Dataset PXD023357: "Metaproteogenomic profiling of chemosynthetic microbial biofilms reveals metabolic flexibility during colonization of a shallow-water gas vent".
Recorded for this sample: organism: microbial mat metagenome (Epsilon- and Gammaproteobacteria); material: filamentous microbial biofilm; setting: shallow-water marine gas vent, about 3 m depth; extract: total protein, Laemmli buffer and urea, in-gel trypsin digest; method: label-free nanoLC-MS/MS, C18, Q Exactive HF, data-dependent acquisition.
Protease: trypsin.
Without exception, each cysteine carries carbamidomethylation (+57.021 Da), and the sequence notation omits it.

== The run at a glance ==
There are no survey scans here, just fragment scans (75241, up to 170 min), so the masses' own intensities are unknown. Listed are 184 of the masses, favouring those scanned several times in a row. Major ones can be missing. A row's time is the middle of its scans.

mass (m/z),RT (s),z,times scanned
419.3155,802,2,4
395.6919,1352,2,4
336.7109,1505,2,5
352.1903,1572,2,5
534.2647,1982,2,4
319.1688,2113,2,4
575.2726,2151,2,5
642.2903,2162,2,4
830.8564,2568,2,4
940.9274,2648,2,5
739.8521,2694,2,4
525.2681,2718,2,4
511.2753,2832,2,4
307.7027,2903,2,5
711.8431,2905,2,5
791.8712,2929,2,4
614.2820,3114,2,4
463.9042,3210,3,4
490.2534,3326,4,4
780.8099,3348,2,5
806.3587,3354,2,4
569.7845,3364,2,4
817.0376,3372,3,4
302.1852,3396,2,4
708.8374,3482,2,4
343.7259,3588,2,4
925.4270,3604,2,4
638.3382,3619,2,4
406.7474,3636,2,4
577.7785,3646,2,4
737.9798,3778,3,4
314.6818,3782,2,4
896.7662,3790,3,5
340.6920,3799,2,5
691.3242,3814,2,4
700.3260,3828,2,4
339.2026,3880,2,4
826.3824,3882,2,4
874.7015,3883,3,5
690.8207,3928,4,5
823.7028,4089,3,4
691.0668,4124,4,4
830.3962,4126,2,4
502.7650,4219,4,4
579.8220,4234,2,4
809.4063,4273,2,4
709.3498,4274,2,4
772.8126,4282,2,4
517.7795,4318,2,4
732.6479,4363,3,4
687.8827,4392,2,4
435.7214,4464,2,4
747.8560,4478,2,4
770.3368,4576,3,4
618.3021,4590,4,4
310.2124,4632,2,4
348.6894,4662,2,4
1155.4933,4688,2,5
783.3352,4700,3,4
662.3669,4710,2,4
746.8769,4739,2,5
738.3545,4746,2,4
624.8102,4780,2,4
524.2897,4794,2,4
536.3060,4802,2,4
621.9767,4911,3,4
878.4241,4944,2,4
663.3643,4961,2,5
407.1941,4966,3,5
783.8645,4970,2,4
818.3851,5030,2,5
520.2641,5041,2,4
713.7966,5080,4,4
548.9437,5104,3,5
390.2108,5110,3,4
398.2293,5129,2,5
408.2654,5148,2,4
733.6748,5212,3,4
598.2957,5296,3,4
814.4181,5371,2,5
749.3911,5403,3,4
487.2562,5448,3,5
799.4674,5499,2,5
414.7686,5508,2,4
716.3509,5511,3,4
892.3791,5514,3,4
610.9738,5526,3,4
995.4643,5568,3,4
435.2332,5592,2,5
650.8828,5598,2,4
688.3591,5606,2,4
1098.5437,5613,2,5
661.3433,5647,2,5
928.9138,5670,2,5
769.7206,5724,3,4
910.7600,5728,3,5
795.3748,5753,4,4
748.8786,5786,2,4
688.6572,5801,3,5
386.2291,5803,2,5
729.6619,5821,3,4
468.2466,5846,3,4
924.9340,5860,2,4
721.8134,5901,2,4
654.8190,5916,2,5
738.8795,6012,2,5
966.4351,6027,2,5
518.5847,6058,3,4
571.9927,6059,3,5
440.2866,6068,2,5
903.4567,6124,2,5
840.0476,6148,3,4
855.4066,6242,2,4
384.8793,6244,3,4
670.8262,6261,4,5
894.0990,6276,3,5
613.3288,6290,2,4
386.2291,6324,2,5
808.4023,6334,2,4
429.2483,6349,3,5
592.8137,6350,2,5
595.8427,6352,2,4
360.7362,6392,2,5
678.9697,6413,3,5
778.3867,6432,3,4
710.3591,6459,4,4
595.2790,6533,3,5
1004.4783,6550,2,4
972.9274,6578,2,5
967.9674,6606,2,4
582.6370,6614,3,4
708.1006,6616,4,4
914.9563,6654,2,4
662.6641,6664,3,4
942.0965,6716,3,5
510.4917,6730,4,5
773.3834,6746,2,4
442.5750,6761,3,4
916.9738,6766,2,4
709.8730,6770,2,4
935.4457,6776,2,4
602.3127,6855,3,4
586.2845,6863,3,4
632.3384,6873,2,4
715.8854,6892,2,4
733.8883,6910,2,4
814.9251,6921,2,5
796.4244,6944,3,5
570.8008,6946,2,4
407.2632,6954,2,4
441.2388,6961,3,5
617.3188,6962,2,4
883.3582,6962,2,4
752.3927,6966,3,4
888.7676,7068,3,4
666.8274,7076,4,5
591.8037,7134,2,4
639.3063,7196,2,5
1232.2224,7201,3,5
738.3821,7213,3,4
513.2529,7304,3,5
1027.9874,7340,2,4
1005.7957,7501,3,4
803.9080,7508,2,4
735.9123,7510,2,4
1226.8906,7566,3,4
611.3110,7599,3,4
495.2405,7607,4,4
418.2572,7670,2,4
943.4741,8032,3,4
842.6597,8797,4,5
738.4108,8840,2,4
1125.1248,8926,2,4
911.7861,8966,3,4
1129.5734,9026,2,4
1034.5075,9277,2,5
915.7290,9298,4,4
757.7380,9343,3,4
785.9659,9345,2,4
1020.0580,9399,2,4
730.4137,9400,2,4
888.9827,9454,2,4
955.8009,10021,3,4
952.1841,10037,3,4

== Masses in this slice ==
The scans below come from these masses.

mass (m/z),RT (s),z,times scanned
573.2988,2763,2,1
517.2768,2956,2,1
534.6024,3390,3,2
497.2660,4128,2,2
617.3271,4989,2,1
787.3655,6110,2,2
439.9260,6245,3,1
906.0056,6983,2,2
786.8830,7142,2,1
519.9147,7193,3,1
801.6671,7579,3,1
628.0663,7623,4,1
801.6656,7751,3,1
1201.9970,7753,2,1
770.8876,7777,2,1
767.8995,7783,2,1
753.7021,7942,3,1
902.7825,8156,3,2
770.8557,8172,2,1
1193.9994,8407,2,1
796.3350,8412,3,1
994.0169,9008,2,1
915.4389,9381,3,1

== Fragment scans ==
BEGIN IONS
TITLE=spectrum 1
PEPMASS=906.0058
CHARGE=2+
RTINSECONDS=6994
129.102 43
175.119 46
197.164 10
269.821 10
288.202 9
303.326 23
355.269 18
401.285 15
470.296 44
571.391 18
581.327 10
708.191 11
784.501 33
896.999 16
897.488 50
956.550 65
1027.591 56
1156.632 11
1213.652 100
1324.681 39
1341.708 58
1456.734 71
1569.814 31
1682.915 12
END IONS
Fragment assignments:
mz,ion
175.12,y1 +R
288.20,y2 +L
401.29,y3 +L
571.39,y5 +GI
784.50,y7 +NV
956.55,y9 +GD
1027.59,y10 +A
1156.63,y11 +E
1213.65,y12 +G
1341.71,y13 +Q
1456.73,y14 +D
1569.81,y15 +L
1682.92,y16 +L
355.27,b3 +KLL
470.30,b4 +D
1324.68,y13-NH3
581.33,b5-NH3
897.00,precursor-H2O²⁺
897.49,precursor-NH3²⁺
Plausible peptides:
1) KLLDQGEAGDNVGILLR | 0.90

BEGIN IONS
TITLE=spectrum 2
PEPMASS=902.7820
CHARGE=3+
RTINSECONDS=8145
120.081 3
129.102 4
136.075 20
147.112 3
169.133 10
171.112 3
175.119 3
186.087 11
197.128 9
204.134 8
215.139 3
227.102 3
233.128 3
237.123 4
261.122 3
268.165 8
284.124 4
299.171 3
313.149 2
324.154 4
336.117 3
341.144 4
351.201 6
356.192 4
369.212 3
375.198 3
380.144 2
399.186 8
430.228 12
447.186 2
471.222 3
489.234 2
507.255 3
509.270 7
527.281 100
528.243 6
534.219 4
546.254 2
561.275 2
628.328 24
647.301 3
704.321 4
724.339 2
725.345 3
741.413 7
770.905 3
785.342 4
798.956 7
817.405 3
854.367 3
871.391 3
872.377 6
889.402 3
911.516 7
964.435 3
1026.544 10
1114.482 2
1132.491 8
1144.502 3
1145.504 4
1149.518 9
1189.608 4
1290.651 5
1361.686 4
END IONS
Fragment assignments:
mz,ion
147.11,y1 +K
204.13,y2 +G
430.23,y4 +PE
527.28,y5 +P
628.33,y6 +T
741.41,y7 +L
911.52,y9 +GI
1026.54,y10 +D
1189.61,y11 +Y
1290.65,y12 +T
1361.69,y13 +A
186.09,b2 +AN
299.17,b3 +L
356.19,b4 +G
889.40,b9
1149.52,b11 +PY
129.10,y1-H2O
509.27,y5-H2O
507.26,b6-NH3
785.34,b8-NH3
871.39,b9-H2O
872.38,b9-NH3
1132.49,b11-NH3
169.13,PV-CO internal
171.11,LG internal
197.13,PV internal
215.14,LT internal
227.10,PE internal
233.13,PY-CO internal
261.12,PY internal
268.17,LGP internal
284.12,PAD internal
324.15,PPE internal
336.12,YDG internal
341.14,GPAD internal
369.21,PVAT internal
380.14,TYD internal
447.19,PADY internal
534.22,PADYS internal
647.30,PVATYD internal
136.08,immonium Y
Plausible peptides:
1) ANLGPADYSPYPVATYDGILTPPEGK | 0.99

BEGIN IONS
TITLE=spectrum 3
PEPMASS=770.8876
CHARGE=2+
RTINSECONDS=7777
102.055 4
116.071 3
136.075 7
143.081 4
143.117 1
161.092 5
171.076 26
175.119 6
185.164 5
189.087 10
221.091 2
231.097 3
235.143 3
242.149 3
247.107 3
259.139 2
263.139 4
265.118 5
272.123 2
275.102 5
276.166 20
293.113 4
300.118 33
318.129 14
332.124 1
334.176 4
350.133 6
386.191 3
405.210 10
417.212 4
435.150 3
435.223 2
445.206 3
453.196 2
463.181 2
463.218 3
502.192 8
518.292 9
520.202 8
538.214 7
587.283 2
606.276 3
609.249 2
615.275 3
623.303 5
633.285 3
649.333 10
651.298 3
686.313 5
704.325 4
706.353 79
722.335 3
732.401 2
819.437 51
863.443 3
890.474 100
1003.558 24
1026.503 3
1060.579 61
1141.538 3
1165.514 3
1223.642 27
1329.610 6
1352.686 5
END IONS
Fragment assignments:
mz,ion
175.12,y1 +R
276.17,y2 +T
405.21,y3 +E
518.29,y4 +I
649.33,y5 +M
706.35,y6 +G
819.44,y7 +L
890.47,y8 +A
1003.56,y9 +I
1060.58,y10 +G
1223.64,y11 +Y
1352.69,y12 +E
189.09,b2 +ST
318.13,b3 +E
538.21,b5 +YG
651.30,b6 +I
722.34,b7 +A
259.14,y2-NH3
171.08,b2-H2O
300.12,b3-H2O
463.18,b4-H2O
520.20,b5-H2O
633.29,b6-H2O
704.33,b7-H2O
161.09,a2
623.30,a6
221.09,YG internal
231.10,TE internal
242.15,GIA internal
265.12,EY-CO internal
275.10,EY-H2O internal
293.11,EY internal
332.12,EYG-H2O internal
334.18,YGI internal
350.13,EYG internal
463.22,EYGI internal
102.06,immonium E
136.08,immonium Y
Plausible peptides:
1) STEYGIALGMIETR | 0.99

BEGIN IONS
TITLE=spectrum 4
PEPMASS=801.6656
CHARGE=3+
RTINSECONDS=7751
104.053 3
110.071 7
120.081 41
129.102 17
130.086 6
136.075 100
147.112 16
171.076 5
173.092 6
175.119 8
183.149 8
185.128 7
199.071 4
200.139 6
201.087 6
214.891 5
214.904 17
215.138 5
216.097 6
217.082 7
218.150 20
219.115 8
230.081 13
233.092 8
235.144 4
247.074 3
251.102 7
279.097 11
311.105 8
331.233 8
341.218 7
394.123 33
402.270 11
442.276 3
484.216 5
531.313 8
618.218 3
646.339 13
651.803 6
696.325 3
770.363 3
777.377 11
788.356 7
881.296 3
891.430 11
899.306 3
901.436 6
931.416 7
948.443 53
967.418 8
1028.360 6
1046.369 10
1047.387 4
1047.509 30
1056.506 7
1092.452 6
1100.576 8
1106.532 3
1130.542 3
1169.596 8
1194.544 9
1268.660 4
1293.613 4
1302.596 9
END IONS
Fragment assignments:
mz,ion
147.11,y1 +K
218.15,y2 +A
331.23,y3 +I
402.27,y4 +A
531.31,y5 +E
646.34,y6 +D
777.38,y7 +M
891.43,y8 +N
948.44,y9 +G
1047.51,y10 +V
1194.54,y11 +M[+15.9949]
788.36,y14²⁺ +AFY
279.10,b2 +YD
394.12,b3 +D
899.31,b8
1046.37,b9 +F
129.10,y1-H2O
130.09,y1-NH3
200.14,y2-H2O
931.42,y9-NH3
1130.54,y11-CH4SO
1293.61,y12-CH4SO
881.30,b8-H2O
1028.36,b9-H2O
251.10,a2
173.09,EA-CO internal
185.13,AI internal
199.07,SE-H2O internal
201.09,EA internal
217.08,SE internal
247.07,MD internal
311.11,YM[+15.9949] internal
104.05,immonium M
120.08,immonium F
136.08,immonium Y
Plausible peptides:
1) YDDM[+15.9949]SEAAFYM[+15.9949]VGNMDEAIAK | 0.99

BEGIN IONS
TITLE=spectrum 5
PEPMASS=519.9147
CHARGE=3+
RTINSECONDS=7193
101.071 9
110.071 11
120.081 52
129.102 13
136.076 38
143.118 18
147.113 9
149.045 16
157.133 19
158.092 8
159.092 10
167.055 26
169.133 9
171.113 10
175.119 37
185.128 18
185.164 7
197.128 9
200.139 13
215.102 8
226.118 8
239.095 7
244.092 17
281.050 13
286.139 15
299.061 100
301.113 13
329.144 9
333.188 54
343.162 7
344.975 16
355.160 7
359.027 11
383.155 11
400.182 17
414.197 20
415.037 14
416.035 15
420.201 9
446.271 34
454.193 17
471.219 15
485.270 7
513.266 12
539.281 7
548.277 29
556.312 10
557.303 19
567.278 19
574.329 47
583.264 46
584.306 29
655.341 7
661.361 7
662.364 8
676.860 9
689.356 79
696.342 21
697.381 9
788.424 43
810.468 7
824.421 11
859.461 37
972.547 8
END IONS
Fragment assignments:
mz,ion
175.12,y1 +R
420.20,y3 +MN
583.26,y4 +Y
696.34,y5 +L
158.09,y1-NH3
101.07,a1
120.08,immonium F
136.08,immonium Y
Plausible peptides:
1) QICAQNFLYMNR | 0.90

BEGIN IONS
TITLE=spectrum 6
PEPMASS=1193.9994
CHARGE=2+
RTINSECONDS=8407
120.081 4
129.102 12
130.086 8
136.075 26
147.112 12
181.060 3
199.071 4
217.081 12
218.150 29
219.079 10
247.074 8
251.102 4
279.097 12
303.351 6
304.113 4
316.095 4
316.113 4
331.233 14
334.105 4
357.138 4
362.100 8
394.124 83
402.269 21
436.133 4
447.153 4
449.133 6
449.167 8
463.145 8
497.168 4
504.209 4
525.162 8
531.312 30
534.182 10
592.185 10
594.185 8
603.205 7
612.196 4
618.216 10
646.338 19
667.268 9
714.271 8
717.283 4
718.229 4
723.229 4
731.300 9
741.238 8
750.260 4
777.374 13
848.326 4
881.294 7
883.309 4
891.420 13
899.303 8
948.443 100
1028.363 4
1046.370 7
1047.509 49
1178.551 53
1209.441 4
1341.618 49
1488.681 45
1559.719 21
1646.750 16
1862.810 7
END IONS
Against scan 4, this peptide measures about 15.99 Da lighter. Shared peaks include scan 4's y3, y4, y5, y6, y7, y8, y9 and y10. Shifted by that mass: scan 4's y11 to 1178.55.
Fragment assignments:
mz,ion
147.11,y1 +K
218.15,y2 +A
331.23,y3 +I
402.27,y4 +A
531.31,y5 +E
646.34,y6 +D
777.37,y7 +M
891.42,y8 +N
948.44,y9 +G
1047.51,y10 +V
1178.55,y11 +M
1341.62,y12 +Y
1488.68,y13 +F
1559.72,y14 +A
279.10,b2 +YD
394.12,b3 +D
899.30,b8
1046.37,b9 +F
1209.44,b10 +Y
129.10,y1-H2O
130.09,y1-NH3
881.29,b8-H2O
1028.36,b9-H2O
251.10,a2
199.07,SE-H2O internal
217.08,SE internal
219.08,MD-CO internal
247.07,MD internal
316.11,DEA internal
447.15,MDEA internal
120.08,immonium F
136.08,immonium Y
Plausible peptides:
1) YDDM[+15.9949]SEAAFYMVGNMDEAIAK | 0.99

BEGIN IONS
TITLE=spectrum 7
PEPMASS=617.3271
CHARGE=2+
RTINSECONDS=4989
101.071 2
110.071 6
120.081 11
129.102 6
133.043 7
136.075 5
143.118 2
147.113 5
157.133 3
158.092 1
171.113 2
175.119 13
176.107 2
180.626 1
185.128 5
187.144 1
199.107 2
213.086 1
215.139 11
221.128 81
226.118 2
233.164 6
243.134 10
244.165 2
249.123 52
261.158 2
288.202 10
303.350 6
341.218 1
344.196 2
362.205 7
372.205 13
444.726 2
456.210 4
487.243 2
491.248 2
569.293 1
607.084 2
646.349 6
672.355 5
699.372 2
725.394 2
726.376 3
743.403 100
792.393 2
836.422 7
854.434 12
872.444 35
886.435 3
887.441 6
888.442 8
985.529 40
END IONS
Fragment assignments:
mz,ion
175.12,y1 +R
288.20,y2 +I
646.35,y5 +TQE
743.40,y6 +P
372.21,y6²⁺
872.44,y7 +E
985.53,y8 +I
249.12,b2 +TF
362.21,b3 +I
491.25,b4 +E
158.09,y1-NH3
725.39,y6-H2O
726.38,y6-NH3
854.43,y7-H2O
344.20,b3-H2O
221.13,a2
171.11,PT-CO internal
199.11,PT internal
215.14,IE-CO internal
233.16,FI-CO internal
243.13,IE internal
261.16,FI internal
456.21,EPTQ internal
569.29,PTQEI internal
101.07,immonium Q
120.08,immonium F
Plausible peptides:
1) TFIEPTQEIR | 0.90

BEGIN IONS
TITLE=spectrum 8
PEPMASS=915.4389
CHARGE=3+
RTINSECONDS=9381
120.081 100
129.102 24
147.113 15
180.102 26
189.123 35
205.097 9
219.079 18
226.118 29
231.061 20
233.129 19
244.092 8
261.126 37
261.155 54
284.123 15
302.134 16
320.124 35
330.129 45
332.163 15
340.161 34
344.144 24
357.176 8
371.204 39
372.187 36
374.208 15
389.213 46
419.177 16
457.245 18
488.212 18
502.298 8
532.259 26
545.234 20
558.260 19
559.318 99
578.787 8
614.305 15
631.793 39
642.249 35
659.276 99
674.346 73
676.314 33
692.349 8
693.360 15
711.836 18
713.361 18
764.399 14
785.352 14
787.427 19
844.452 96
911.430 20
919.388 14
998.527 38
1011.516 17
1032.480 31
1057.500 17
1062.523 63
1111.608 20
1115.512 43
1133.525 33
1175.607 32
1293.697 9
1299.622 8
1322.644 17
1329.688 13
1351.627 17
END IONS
Fragment assignments: nothing assigned
Plausible peptides: none found

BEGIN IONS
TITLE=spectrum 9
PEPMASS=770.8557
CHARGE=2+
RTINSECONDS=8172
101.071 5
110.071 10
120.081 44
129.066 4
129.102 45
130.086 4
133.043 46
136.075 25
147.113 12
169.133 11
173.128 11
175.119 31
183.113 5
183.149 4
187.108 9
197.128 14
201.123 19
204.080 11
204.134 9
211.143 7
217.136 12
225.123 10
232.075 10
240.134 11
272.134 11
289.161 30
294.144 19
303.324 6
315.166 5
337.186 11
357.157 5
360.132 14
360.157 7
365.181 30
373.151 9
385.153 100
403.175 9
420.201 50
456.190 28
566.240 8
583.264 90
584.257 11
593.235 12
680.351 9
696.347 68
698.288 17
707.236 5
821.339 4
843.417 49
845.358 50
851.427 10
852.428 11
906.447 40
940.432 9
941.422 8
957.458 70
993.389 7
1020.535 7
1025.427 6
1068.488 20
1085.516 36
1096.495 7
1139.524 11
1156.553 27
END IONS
Relative to scan 5, the neutral mass is about 17.03 Da lighter. The peaks in common include that scan's y1, y3, y4 and y5.
Fragment assignments:
mz,ion
175.12,y1 +R
289.16,y2 +N
420.20,y3 +M
583.26,y4 +Y
696.35,y5 +L
843.42,y6 +F
957.46,y7 +N
1085.52,y8 +Q
1156.55,y9 +A
225.12,b2 +[-17.0265]-QI
385.15,b3 +C
456.19,b4 +A
698.29,b6 +QN
845.36,b7 +F
272.13,y2-NH3
403.18,y3-NH3
1068.49,y8-NH3
1139.52,y9-NH3
566.24,b5-H2O
940.43,b8-H2O
941.42,b8-NH3
197.13,a2
357.16,a3
204.08,CA-CO internal
232.08,CA internal
360.13,CAQ internal
101.07,immonium Q
120.08,immonium F
133.04,immonium C(cam)
136.08,immonium Y
Plausible peptides:
1) [-17.0265]-QICAQNFLYMNR | 0.99

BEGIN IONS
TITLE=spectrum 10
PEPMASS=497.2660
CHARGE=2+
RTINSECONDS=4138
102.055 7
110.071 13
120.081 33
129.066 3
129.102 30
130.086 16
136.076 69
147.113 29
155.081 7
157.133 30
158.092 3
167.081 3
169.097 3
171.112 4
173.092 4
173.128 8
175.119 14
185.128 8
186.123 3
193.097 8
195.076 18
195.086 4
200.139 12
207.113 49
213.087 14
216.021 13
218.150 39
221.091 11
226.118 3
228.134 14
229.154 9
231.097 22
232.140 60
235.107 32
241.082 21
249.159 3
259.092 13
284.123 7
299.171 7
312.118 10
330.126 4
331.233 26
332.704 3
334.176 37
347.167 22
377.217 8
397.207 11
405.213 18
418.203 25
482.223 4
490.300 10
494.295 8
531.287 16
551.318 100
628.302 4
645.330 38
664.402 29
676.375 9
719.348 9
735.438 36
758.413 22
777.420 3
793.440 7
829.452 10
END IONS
Fragment assignments:
mz,ion
147.11,y1 +K
218.15,y2 +A
331.23,y3 +L
494.30,y4 +Y
551.32,y5 +G
664.40,y6 +I
332.70,y6²⁺
735.44,y7 +A
259.09,b2 +EE
330.13,b3 +A
129.10,y1-H2O
130.09,y1-NH3
200.14,y2-H2O
241.08,b2-H2O
312.12,b3-H2O
482.22,b5-H2O
102.06,a1
231.10,a2
334.18,IGY internal
405.21,AIGY internal
136.08,immonium Y
Plausible peptides:
1) EEAIGYLAK | 0.99

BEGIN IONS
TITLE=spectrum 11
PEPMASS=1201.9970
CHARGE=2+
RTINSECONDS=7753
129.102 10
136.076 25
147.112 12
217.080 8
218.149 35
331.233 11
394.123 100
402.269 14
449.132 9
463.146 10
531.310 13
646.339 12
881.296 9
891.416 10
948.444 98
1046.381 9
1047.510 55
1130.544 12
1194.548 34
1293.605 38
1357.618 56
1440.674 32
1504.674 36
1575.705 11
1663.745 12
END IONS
Same neutral mass as scan 4, at another charge and at about the same time. Recurring here: scan 4's y3, y4, y5, y6, y8, y9, y10 and y11.
Fragment assignments:
mz,ion
147.11,y1 +K
218.15,y2 +A
331.23,y3 +I
402.27,y4 +A
531.31,y5 +E
646.34,y6 +D
891.42,y8 +NM
948.44,y9 +G
1047.51,y10 +V
1194.55,y11 +M[+15.9949]
1357.62,y12 +Y
1504.67,y13 +F
1575.71,y14 +A
394.12,b3 +YDD
1046.38,b9
129.10,y1-H2O
1130.54,y11-CH4SO
1293.61,y12-CH4SO
1440.67,y13-CH4SO
881.30,b8-H2O
217.08,SE internal
136.08,immonium Y
Plausible peptides:
1) YDDM[+15.9949]SEAAFYM[+15.9949]VGNMDEAIAK | 0.99

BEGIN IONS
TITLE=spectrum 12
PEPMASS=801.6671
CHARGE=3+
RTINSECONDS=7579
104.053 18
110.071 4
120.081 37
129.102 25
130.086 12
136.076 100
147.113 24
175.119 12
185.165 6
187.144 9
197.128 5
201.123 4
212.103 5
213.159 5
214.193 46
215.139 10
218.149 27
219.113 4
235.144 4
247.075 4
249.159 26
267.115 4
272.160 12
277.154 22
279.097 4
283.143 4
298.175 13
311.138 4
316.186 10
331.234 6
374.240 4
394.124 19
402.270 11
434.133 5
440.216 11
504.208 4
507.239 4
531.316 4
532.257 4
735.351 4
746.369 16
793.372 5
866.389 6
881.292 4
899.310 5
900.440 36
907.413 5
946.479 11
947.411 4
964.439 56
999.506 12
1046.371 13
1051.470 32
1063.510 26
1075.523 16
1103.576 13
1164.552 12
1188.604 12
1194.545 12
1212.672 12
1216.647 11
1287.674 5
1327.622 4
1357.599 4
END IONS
Same neutral mass as scan 11, in a different charge state, but 3 min earlier. A modification may sit on another residue here, which would move the fragments between the two sites. Shared peaks include that scan's b9, y1, y2, y3, y4, y5, y11 and y12.
Fragment assignments:
mz,ion
147.11,y1 +K
218.15,y2 +A
331.23,y3 +I
402.27,y4 +A
531.32,y5 +E
793.37,y7 +M[+15.9949]D
907.41,y8 +N
964.44,y9 +G
1063.51,y10 +V
532.26,y10²⁺
1194.55,y11 +M
1357.60,y12 +Y
279.10,b2 +YD
394.12,b3 +D
899.31,b8
1046.37,b9 +F
129.10,y1-H2O
130.09,y1-NH3
201.12,y2-NH3
900.44,y9-CH4SO
947.41,y9-NH3
999.51,y10-CH4SO
881.29,b8-H2O
219.11,AF internal
283.14,FY-CO internal
311.14,FY internal
434.13,GNM[+15.9949]D internal
104.05,immonium M
120.08,immonium F
136.08,immonium Y
Plausible peptides:
1) YDDM[+15.9949]SEAAFYMVGNM[+15.9949]DEAIAK | 0.99

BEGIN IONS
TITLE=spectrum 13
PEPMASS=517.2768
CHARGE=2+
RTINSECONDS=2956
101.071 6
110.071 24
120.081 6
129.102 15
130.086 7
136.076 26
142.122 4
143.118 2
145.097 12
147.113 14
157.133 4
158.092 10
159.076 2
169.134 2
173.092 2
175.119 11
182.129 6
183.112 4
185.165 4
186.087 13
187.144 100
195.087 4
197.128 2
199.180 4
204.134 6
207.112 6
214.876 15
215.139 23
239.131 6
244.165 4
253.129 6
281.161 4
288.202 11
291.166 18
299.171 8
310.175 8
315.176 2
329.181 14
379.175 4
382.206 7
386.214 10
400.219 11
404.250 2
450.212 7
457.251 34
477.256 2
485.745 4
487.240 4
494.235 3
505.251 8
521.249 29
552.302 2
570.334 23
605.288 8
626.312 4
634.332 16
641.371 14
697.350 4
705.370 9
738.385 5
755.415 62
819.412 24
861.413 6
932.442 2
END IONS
Fragment assignments:
mz,ion
175.12,y1 +R
379.18,y3 +GM[+15.9949]
450.21,y4 +A
521.25,y5 +A
634.33,y6 +I
705.37,y7 +A
819.41,y8 +N
215.14,b2 +TI
329.18,b3 +N
400.22,b4 +A
158.09,y1-NH3
315.18,y3-CH4SO
386.21,y4-CH4SO
457.25,y5-CH4SO
570.33,y6-CH4SO
641.37,y7-CH4SO
755.42,y8-CH4SO
197.13,b2-H2O
382.21,b4-H2O
187.14,a2
299.17,INA internal
Plausible peptides:
1) TINAIAAGM[+15.9949]R | 0.99

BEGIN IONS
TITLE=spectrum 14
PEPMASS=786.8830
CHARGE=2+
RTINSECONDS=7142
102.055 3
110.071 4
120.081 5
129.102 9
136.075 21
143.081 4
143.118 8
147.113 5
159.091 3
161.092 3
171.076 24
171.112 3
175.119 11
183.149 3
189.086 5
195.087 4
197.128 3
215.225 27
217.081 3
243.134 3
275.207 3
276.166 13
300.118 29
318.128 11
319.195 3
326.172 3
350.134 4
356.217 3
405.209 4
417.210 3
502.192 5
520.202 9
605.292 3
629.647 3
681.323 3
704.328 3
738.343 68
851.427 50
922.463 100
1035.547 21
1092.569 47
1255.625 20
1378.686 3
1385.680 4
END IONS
Relative to scan 3, this peptide measures about 31.99 Da heavier. Shared peaks include that scan's b2, b3, y1, y2 and y3. Shifted by that mass: scan 3's y5 to 681.32, y6 to 738.34, y7 to 851.43, y8 to 922.46, y9 to 1035.55.
Fragment assignments:
mz,ion
175.12,y1 +R
276.17,y2 +T
405.21,y3 +E
681.32,y5 +M[+31.9898]I
738.34,y6 +G
851.43,y7 +L
922.46,y8 +A
1035.55,y9 +I
1092.57,y10 +G
1255.63,y11 +Y
189.09,b2 +ST
318.13,b3 +E
417.21,y7-H2O²⁺
171.08,b2-H2O
300.12,b3-H2O
520.20,b5-H2O
704.33,b7-H2O
161.09,a2
143.12,GI-CO internal
171.11,GI internal
243.13,IE internal
350.13,EYG internal
102.06,immonium E
136.08,immonium Y
Plausible peptides:
1) STEYGIALGM[+31.9898]IETR | 0.90

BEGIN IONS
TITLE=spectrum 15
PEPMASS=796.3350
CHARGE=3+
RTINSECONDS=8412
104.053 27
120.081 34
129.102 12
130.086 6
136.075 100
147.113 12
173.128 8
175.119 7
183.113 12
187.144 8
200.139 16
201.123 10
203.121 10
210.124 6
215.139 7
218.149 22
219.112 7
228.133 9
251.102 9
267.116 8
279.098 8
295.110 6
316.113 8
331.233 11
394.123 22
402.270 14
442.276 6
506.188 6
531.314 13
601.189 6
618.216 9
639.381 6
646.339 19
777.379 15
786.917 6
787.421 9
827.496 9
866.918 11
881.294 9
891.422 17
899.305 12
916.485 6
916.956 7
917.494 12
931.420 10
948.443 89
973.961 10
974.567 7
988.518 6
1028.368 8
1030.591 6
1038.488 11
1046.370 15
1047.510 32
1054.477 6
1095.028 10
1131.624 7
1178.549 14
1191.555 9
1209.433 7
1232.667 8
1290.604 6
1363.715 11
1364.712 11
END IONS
The same neutral mass as scan 6, in a different charge state and at about the same time. Recurring here: scan 6's y4, y5, y6, y7, y8, y9, y10 and y11.
Fragment assignments:
mz,ion
147.11,y1 +K
218.15,y2 +A
331.23,y3 +I
402.27,y4 +A
531.31,y5 +E
646.34,y6 +D
777.38,y7 +M
891.42,y8 +N
948.44,y9 +G
1047.51,y10 +V
1178.55,y11 +M
279.10,b2 +YD
394.12,b3 +D
899.31,b8
1046.37,b9 +F
1209.43,b10 +Y
129.10,y1-H2O
130.09,y1-NH3
200.14,y2-H2O
201.12,y2-NH3
931.42,y9-NH3
881.29,b8-H2O
1028.37,b9-H2O
251.10,a2
219.11,AF internal
267.12,YM-CO internal
295.11,YM internal
316.11,DEA internal
104.05,immonium M
120.08,immonium F
136.08,immonium Y
Plausible peptides:
1) YDDM[+15.9949]SEAAFYMVGNMDEAIAK | 0.99

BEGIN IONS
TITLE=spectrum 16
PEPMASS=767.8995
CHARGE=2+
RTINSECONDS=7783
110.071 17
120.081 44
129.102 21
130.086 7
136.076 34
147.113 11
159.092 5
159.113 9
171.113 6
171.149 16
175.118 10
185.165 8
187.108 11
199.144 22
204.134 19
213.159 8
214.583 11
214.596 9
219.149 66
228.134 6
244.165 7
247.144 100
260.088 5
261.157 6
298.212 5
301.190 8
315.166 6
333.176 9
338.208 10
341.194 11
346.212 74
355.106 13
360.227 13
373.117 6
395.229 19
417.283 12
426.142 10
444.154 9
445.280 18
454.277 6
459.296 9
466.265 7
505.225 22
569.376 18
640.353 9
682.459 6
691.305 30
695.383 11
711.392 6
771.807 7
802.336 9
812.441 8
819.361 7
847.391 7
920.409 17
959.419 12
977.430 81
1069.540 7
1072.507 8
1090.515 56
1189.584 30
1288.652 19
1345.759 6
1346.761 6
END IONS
Fragment assignments:
mz,ion
147.11,y1 +K
204.13,y2 +G
333.18,y3 +E
505.23,y5 +GD
691.31,y6 +W
819.36,y7 +Q
920.41,y8 +T
977.43,y9 +G
1090.52,y10 +L
1189.58,y11 +V
1288.65,y12 +V
247.14,b2 +FV
346.21,b3 +V
445.28,b4 +V
129.10,y1-H2O
130.09,y1-NH3
187.11,y2-NH3
315.17,y3-H2O
802.34,y7-NH3
959.42,y9-H2O
1072.51,y10-H2O
219.15,a2
417.28,a4
171.11,LG internal
171.15,VV-CO internal
185.17,VL-CO internal
199.14,VV internal
213.16,VL internal
298.21,VVV internal
120.08,immonium F
159.09,immonium W
Plausible peptides:
1) FVVVLGTQWGDEGK | 0.99

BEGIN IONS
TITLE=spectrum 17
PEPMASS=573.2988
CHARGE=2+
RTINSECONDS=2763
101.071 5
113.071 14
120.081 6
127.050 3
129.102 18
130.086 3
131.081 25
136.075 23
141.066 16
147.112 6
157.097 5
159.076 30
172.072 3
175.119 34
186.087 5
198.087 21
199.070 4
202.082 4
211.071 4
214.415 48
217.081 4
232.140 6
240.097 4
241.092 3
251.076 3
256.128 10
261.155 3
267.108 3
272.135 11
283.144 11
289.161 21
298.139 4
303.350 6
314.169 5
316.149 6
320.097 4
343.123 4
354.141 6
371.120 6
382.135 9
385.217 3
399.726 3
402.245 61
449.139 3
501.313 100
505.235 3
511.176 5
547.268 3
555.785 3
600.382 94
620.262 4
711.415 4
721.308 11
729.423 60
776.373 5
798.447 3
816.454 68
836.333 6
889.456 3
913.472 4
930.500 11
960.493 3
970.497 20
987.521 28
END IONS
Fragment assignments:
mz,ion
175.12,y1 +R
289.16,y2 +N
402.25,y3 +L
501.31,y4 +V
600.38,y5 +V
729.42,y6 +E
816.45,y7 +S
930.50,y8 +N
987.52,y9 +G
159.08,b2 +GT
272.14,y2-NH3
385.22,y3-NH3
711.42,y6-H2O
798.45,y7-H2O
399.73,y7-H2O²⁺
913.47,y8-NH3
970.50,y9-NH3
141.07,b2-H2O
198.09,b3-H2O
131.08,a2
172.07,GN internal
199.07,SE-H2O internal
202.08,NS internal
217.08,SE internal
298.14,SEV-H2O internal
316.15,SEV internal
Plausible peptides:
1) GTGNSEVVLNR | 0.99

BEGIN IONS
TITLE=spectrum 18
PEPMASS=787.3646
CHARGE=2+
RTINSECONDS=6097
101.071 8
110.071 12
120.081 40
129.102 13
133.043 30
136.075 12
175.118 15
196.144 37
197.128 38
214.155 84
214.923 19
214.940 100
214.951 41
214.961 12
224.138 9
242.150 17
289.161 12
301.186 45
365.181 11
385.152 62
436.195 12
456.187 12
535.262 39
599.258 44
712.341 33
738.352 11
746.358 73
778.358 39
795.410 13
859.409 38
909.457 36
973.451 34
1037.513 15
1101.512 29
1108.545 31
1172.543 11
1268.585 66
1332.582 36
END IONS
Against scan 5, the neutral mass is about 15.99 Da heavier. Shared peaks include scan 5's y1. Shifted by that mass: scan 5's y3 to 436.20, y4 to 599.26, y5 to 712.34.
Fragment assignments:
mz,ion
175.12,y1 +R
289.16,y2 +N
436.20,y3 +M[+15.9949]
599.26,y4 +Y
712.34,y5 +L
859.41,y6 +F
973.45,y7 +N
1101.51,y8 +Q
1172.54,y9 +A
1332.58,y10 +C
242.15,b2 +QI
535.26,y4-CH4SO
795.41,y6-CH4SO
909.46,y7-CH4SO
1037.51,y8-CH4SO
1108.55,y9-CH4SO
1268.59,y10-CH4SO
224.14,b2-H2O
385.15,b3-NH3
456.19,b4-NH3
101.07,a1
214.16,a2
778.36,precursor-H2O²⁺
120.08,immonium F
133.04,immonium C(cam)
136.08,immonium Y
Plausible peptides:
1) QICAQNFLYM[+15.9949]NR | 0.99

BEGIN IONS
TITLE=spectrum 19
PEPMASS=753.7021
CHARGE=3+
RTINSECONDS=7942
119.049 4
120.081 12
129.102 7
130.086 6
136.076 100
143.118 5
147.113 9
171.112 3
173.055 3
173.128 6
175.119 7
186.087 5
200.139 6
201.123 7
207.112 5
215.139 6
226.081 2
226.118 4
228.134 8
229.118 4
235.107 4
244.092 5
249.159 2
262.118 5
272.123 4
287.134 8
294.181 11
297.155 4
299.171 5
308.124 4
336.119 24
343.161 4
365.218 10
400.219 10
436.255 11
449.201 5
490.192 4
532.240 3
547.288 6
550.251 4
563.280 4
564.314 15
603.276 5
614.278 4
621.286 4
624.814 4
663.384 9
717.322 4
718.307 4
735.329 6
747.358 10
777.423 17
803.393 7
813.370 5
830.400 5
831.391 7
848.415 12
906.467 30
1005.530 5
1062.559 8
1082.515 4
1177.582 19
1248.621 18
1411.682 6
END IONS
Fragment assignments:
mz,ion
147.11,y1 +K
294.18,y2 +F
365.22,y3 +A
436.26,y4 +A
564.31,y5 +Q
663.38,y6 +V
777.42,y7 +N
906.47,y8 +E
1005.53,y9 +V
1062.56,y10 +G
1177.58,y11 +N[+0.9840]
1248.62,y12 +A
624.81,y12²⁺
1411.68,y13 +Y
173.06,b2 +DG
336.12,b3 +Y
449.20,b4 +L
550.25,b5 +T
621.29,b6 +A
735.33,b7 +N
848.42,b8 +I
1082.52,b10 +YA
129.10,y1-H2O
130.09,y1-NH3
547.29,y5-NH3
532.24,b5-H2O
603.28,b6-H2O
717.32,b7-H2O
718.31,b7-NH3
830.40,b8-H2O
831.39,b8-NH3
308.12,a3
186.09,AN internal
200.14,NI-CO internal
201.12,VE-CO internal
207.11,YA-CO internal
215.14,LT internal
226.08,EN-H2O internal
228.13,NI internal
229.12,VE internal
235.11,YA internal
244.09,EN internal
272.12,N[+0.9840]GV internal
287.13,TAN internal
299.17,ANI internal
343.16,VEN internal
400.22,LTAN internal
120.08,immonium F
136.08,immonium Y
Plausible peptides:
1) DGYLTANIYAN[+0.9840]GVENVQAAFK | 0.90

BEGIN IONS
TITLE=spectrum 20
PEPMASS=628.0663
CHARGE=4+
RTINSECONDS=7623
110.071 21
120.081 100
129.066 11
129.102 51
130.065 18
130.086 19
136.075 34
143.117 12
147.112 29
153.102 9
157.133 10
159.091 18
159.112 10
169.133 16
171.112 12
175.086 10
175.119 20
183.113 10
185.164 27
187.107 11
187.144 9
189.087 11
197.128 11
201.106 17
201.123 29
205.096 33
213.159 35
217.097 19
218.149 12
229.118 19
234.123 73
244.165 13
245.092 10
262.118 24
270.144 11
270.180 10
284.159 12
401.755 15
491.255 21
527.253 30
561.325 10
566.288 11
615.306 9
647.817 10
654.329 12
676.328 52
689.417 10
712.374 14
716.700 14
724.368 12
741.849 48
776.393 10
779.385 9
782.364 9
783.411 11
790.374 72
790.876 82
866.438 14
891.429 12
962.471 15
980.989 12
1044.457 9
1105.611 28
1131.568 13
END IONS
Fragment assignments: nothing assigned
Plausible peptides: none found

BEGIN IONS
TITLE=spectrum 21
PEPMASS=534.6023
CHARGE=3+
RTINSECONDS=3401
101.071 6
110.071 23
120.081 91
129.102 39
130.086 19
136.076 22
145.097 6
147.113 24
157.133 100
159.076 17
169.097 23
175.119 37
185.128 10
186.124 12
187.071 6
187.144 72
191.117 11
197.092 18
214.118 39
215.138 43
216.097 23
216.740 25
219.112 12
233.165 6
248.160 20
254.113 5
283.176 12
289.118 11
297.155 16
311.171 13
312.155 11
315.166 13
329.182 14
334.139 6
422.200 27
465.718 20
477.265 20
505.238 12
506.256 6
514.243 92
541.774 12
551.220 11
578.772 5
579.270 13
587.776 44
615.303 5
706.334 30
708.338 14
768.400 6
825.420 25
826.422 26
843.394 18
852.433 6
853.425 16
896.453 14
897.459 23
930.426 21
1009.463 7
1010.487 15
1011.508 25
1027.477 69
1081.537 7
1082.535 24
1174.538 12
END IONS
Fragment assignments:
mz,ion
147.11,y1 +K
248.16,y2 +T
477.27,y5 +GTA
706.33,y7 +ND
843.39,y8 +H
422.20,y8²⁺
930.43,y9 +S
465.72,y9²⁺
1027.48,y10 +P
514.24,y10²⁺
1174.54,y11 +F
587.78,y11²⁺
214.12,b2 +VN
315.17,b3 +T
896.45,b8
129.10,y1-H2O
130.09,y1-NH3
1009.46,y10-H2O
505.24,y10-H2O²⁺
578.77,y11-H2O²⁺
197.09,b2-NH3
297.16,b3-H2O
186.12,a2
159.08,GT internal
187.14,TL-CO internal
215.14,TL internal
216.10,NT internal
311.17,NTL-H2O internal
329.18,NTL internal
551.22,PSHND internal
110.07,immonium H
120.08,immonium F
Plausible peptides:
1) VNTLFPSHNDGTATK | 0.99

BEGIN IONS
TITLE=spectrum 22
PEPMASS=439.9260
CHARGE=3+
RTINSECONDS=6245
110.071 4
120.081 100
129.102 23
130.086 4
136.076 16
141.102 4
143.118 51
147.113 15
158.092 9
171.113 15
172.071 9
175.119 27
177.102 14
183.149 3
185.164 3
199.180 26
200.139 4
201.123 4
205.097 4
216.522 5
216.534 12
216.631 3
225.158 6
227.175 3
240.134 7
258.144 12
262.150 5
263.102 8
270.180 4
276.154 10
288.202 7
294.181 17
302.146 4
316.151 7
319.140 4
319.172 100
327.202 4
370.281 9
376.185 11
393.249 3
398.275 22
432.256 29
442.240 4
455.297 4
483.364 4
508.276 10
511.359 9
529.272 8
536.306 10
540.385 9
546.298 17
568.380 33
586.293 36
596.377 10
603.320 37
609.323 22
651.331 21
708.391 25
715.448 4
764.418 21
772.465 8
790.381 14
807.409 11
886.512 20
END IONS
Fragment assignments:
mz,ion
175.12,y1 +R
262.15,y2 +S
319.17,y3 +G
432.26,y4 +I
216.63,y4²⁺
546.30,y5 +N
603.32,y6 +G
807.41,y8 +GF
398.28,b4
511.36,b5 +I
568.38,b6 +G
715.45,b7 +F
772.47,b8 +G
886.51,b9 +N
158.09,y1-NH3
302.15,y3-NH3
529.27,y5-NH3
586.29,y6-NH3
790.38,y8-NH3
225.16,b2-NH3
141.10,b3-H2O²⁺
370.28,a4
483.36,a5
540.39,a6
143.12,LG-CO internal
171.11,LG internal
172.07,GN internal
177.10,GF-CO internal
205.10,GF internal
240.13,IGS-H2O internal
258.14,IGS internal
270.18,LGV internal
319.14,FGN internal
327.20,GVIG internal
120.08,immonium F
Plausible peptides:
1) KLGVIGFGNIGSR | 0.99

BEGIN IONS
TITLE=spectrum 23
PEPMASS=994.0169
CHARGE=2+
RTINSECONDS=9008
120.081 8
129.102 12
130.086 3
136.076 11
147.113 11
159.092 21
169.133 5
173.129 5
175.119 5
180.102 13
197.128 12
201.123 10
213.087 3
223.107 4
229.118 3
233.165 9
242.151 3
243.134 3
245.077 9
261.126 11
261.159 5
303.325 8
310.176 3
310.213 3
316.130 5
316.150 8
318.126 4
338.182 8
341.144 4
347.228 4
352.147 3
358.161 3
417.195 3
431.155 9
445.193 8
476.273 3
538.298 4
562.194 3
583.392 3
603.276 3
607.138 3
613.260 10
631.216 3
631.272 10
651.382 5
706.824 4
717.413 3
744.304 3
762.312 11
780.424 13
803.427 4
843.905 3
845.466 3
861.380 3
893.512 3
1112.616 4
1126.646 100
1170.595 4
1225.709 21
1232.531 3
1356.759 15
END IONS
Fragment assignments: nothing assigned
Plausible peptides: unknown

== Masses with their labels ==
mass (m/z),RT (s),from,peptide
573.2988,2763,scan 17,GTGNSEVVLNR
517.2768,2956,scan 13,TINAIAAGM[+15.9949]R
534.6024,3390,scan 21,VNTLFPSHNDGTATK
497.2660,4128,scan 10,EEAIGYLAK
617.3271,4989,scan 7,TFIEPTQEIR
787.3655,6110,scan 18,QICAQNFLYM[+15.9949]NR
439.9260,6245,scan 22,KLGVIGFGNIGSR
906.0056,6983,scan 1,KLLDQGEAGDNVGILLR
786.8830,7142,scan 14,STEYGIALGM[+31.9898]IETR
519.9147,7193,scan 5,QICAQNFLYMNR
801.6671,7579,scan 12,YDDM[+15.9949]SEAAFYMVGNM[+15.9949]DEAIAK
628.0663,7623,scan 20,unassigned
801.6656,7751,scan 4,YDDM[+15.9949]SEAAFYM[+15.9949]VGNMDEAIAK
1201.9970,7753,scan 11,YDDM[+15.9949]SEAAFYM[+15.9949]VGNMDEAIAK
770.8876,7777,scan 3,STEYGIALGMIETR
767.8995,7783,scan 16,FVVVLGTQWGDEGK
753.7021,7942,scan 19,DGYLTANIYAN[+0.9840]GVENVQAAFK
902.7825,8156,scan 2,ANLGPADYSPYPVATYDGILTPPEGK
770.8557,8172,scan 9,[-17.0265]-QICAQNFLYMNR
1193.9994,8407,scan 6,YDDM[+15.9949]SEAAFYMVGNMDEAIAK
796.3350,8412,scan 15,YDDM[+15.9949]SEAAFYMVGNMDEAIAK
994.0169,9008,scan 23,unassigned
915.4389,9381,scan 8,unassigned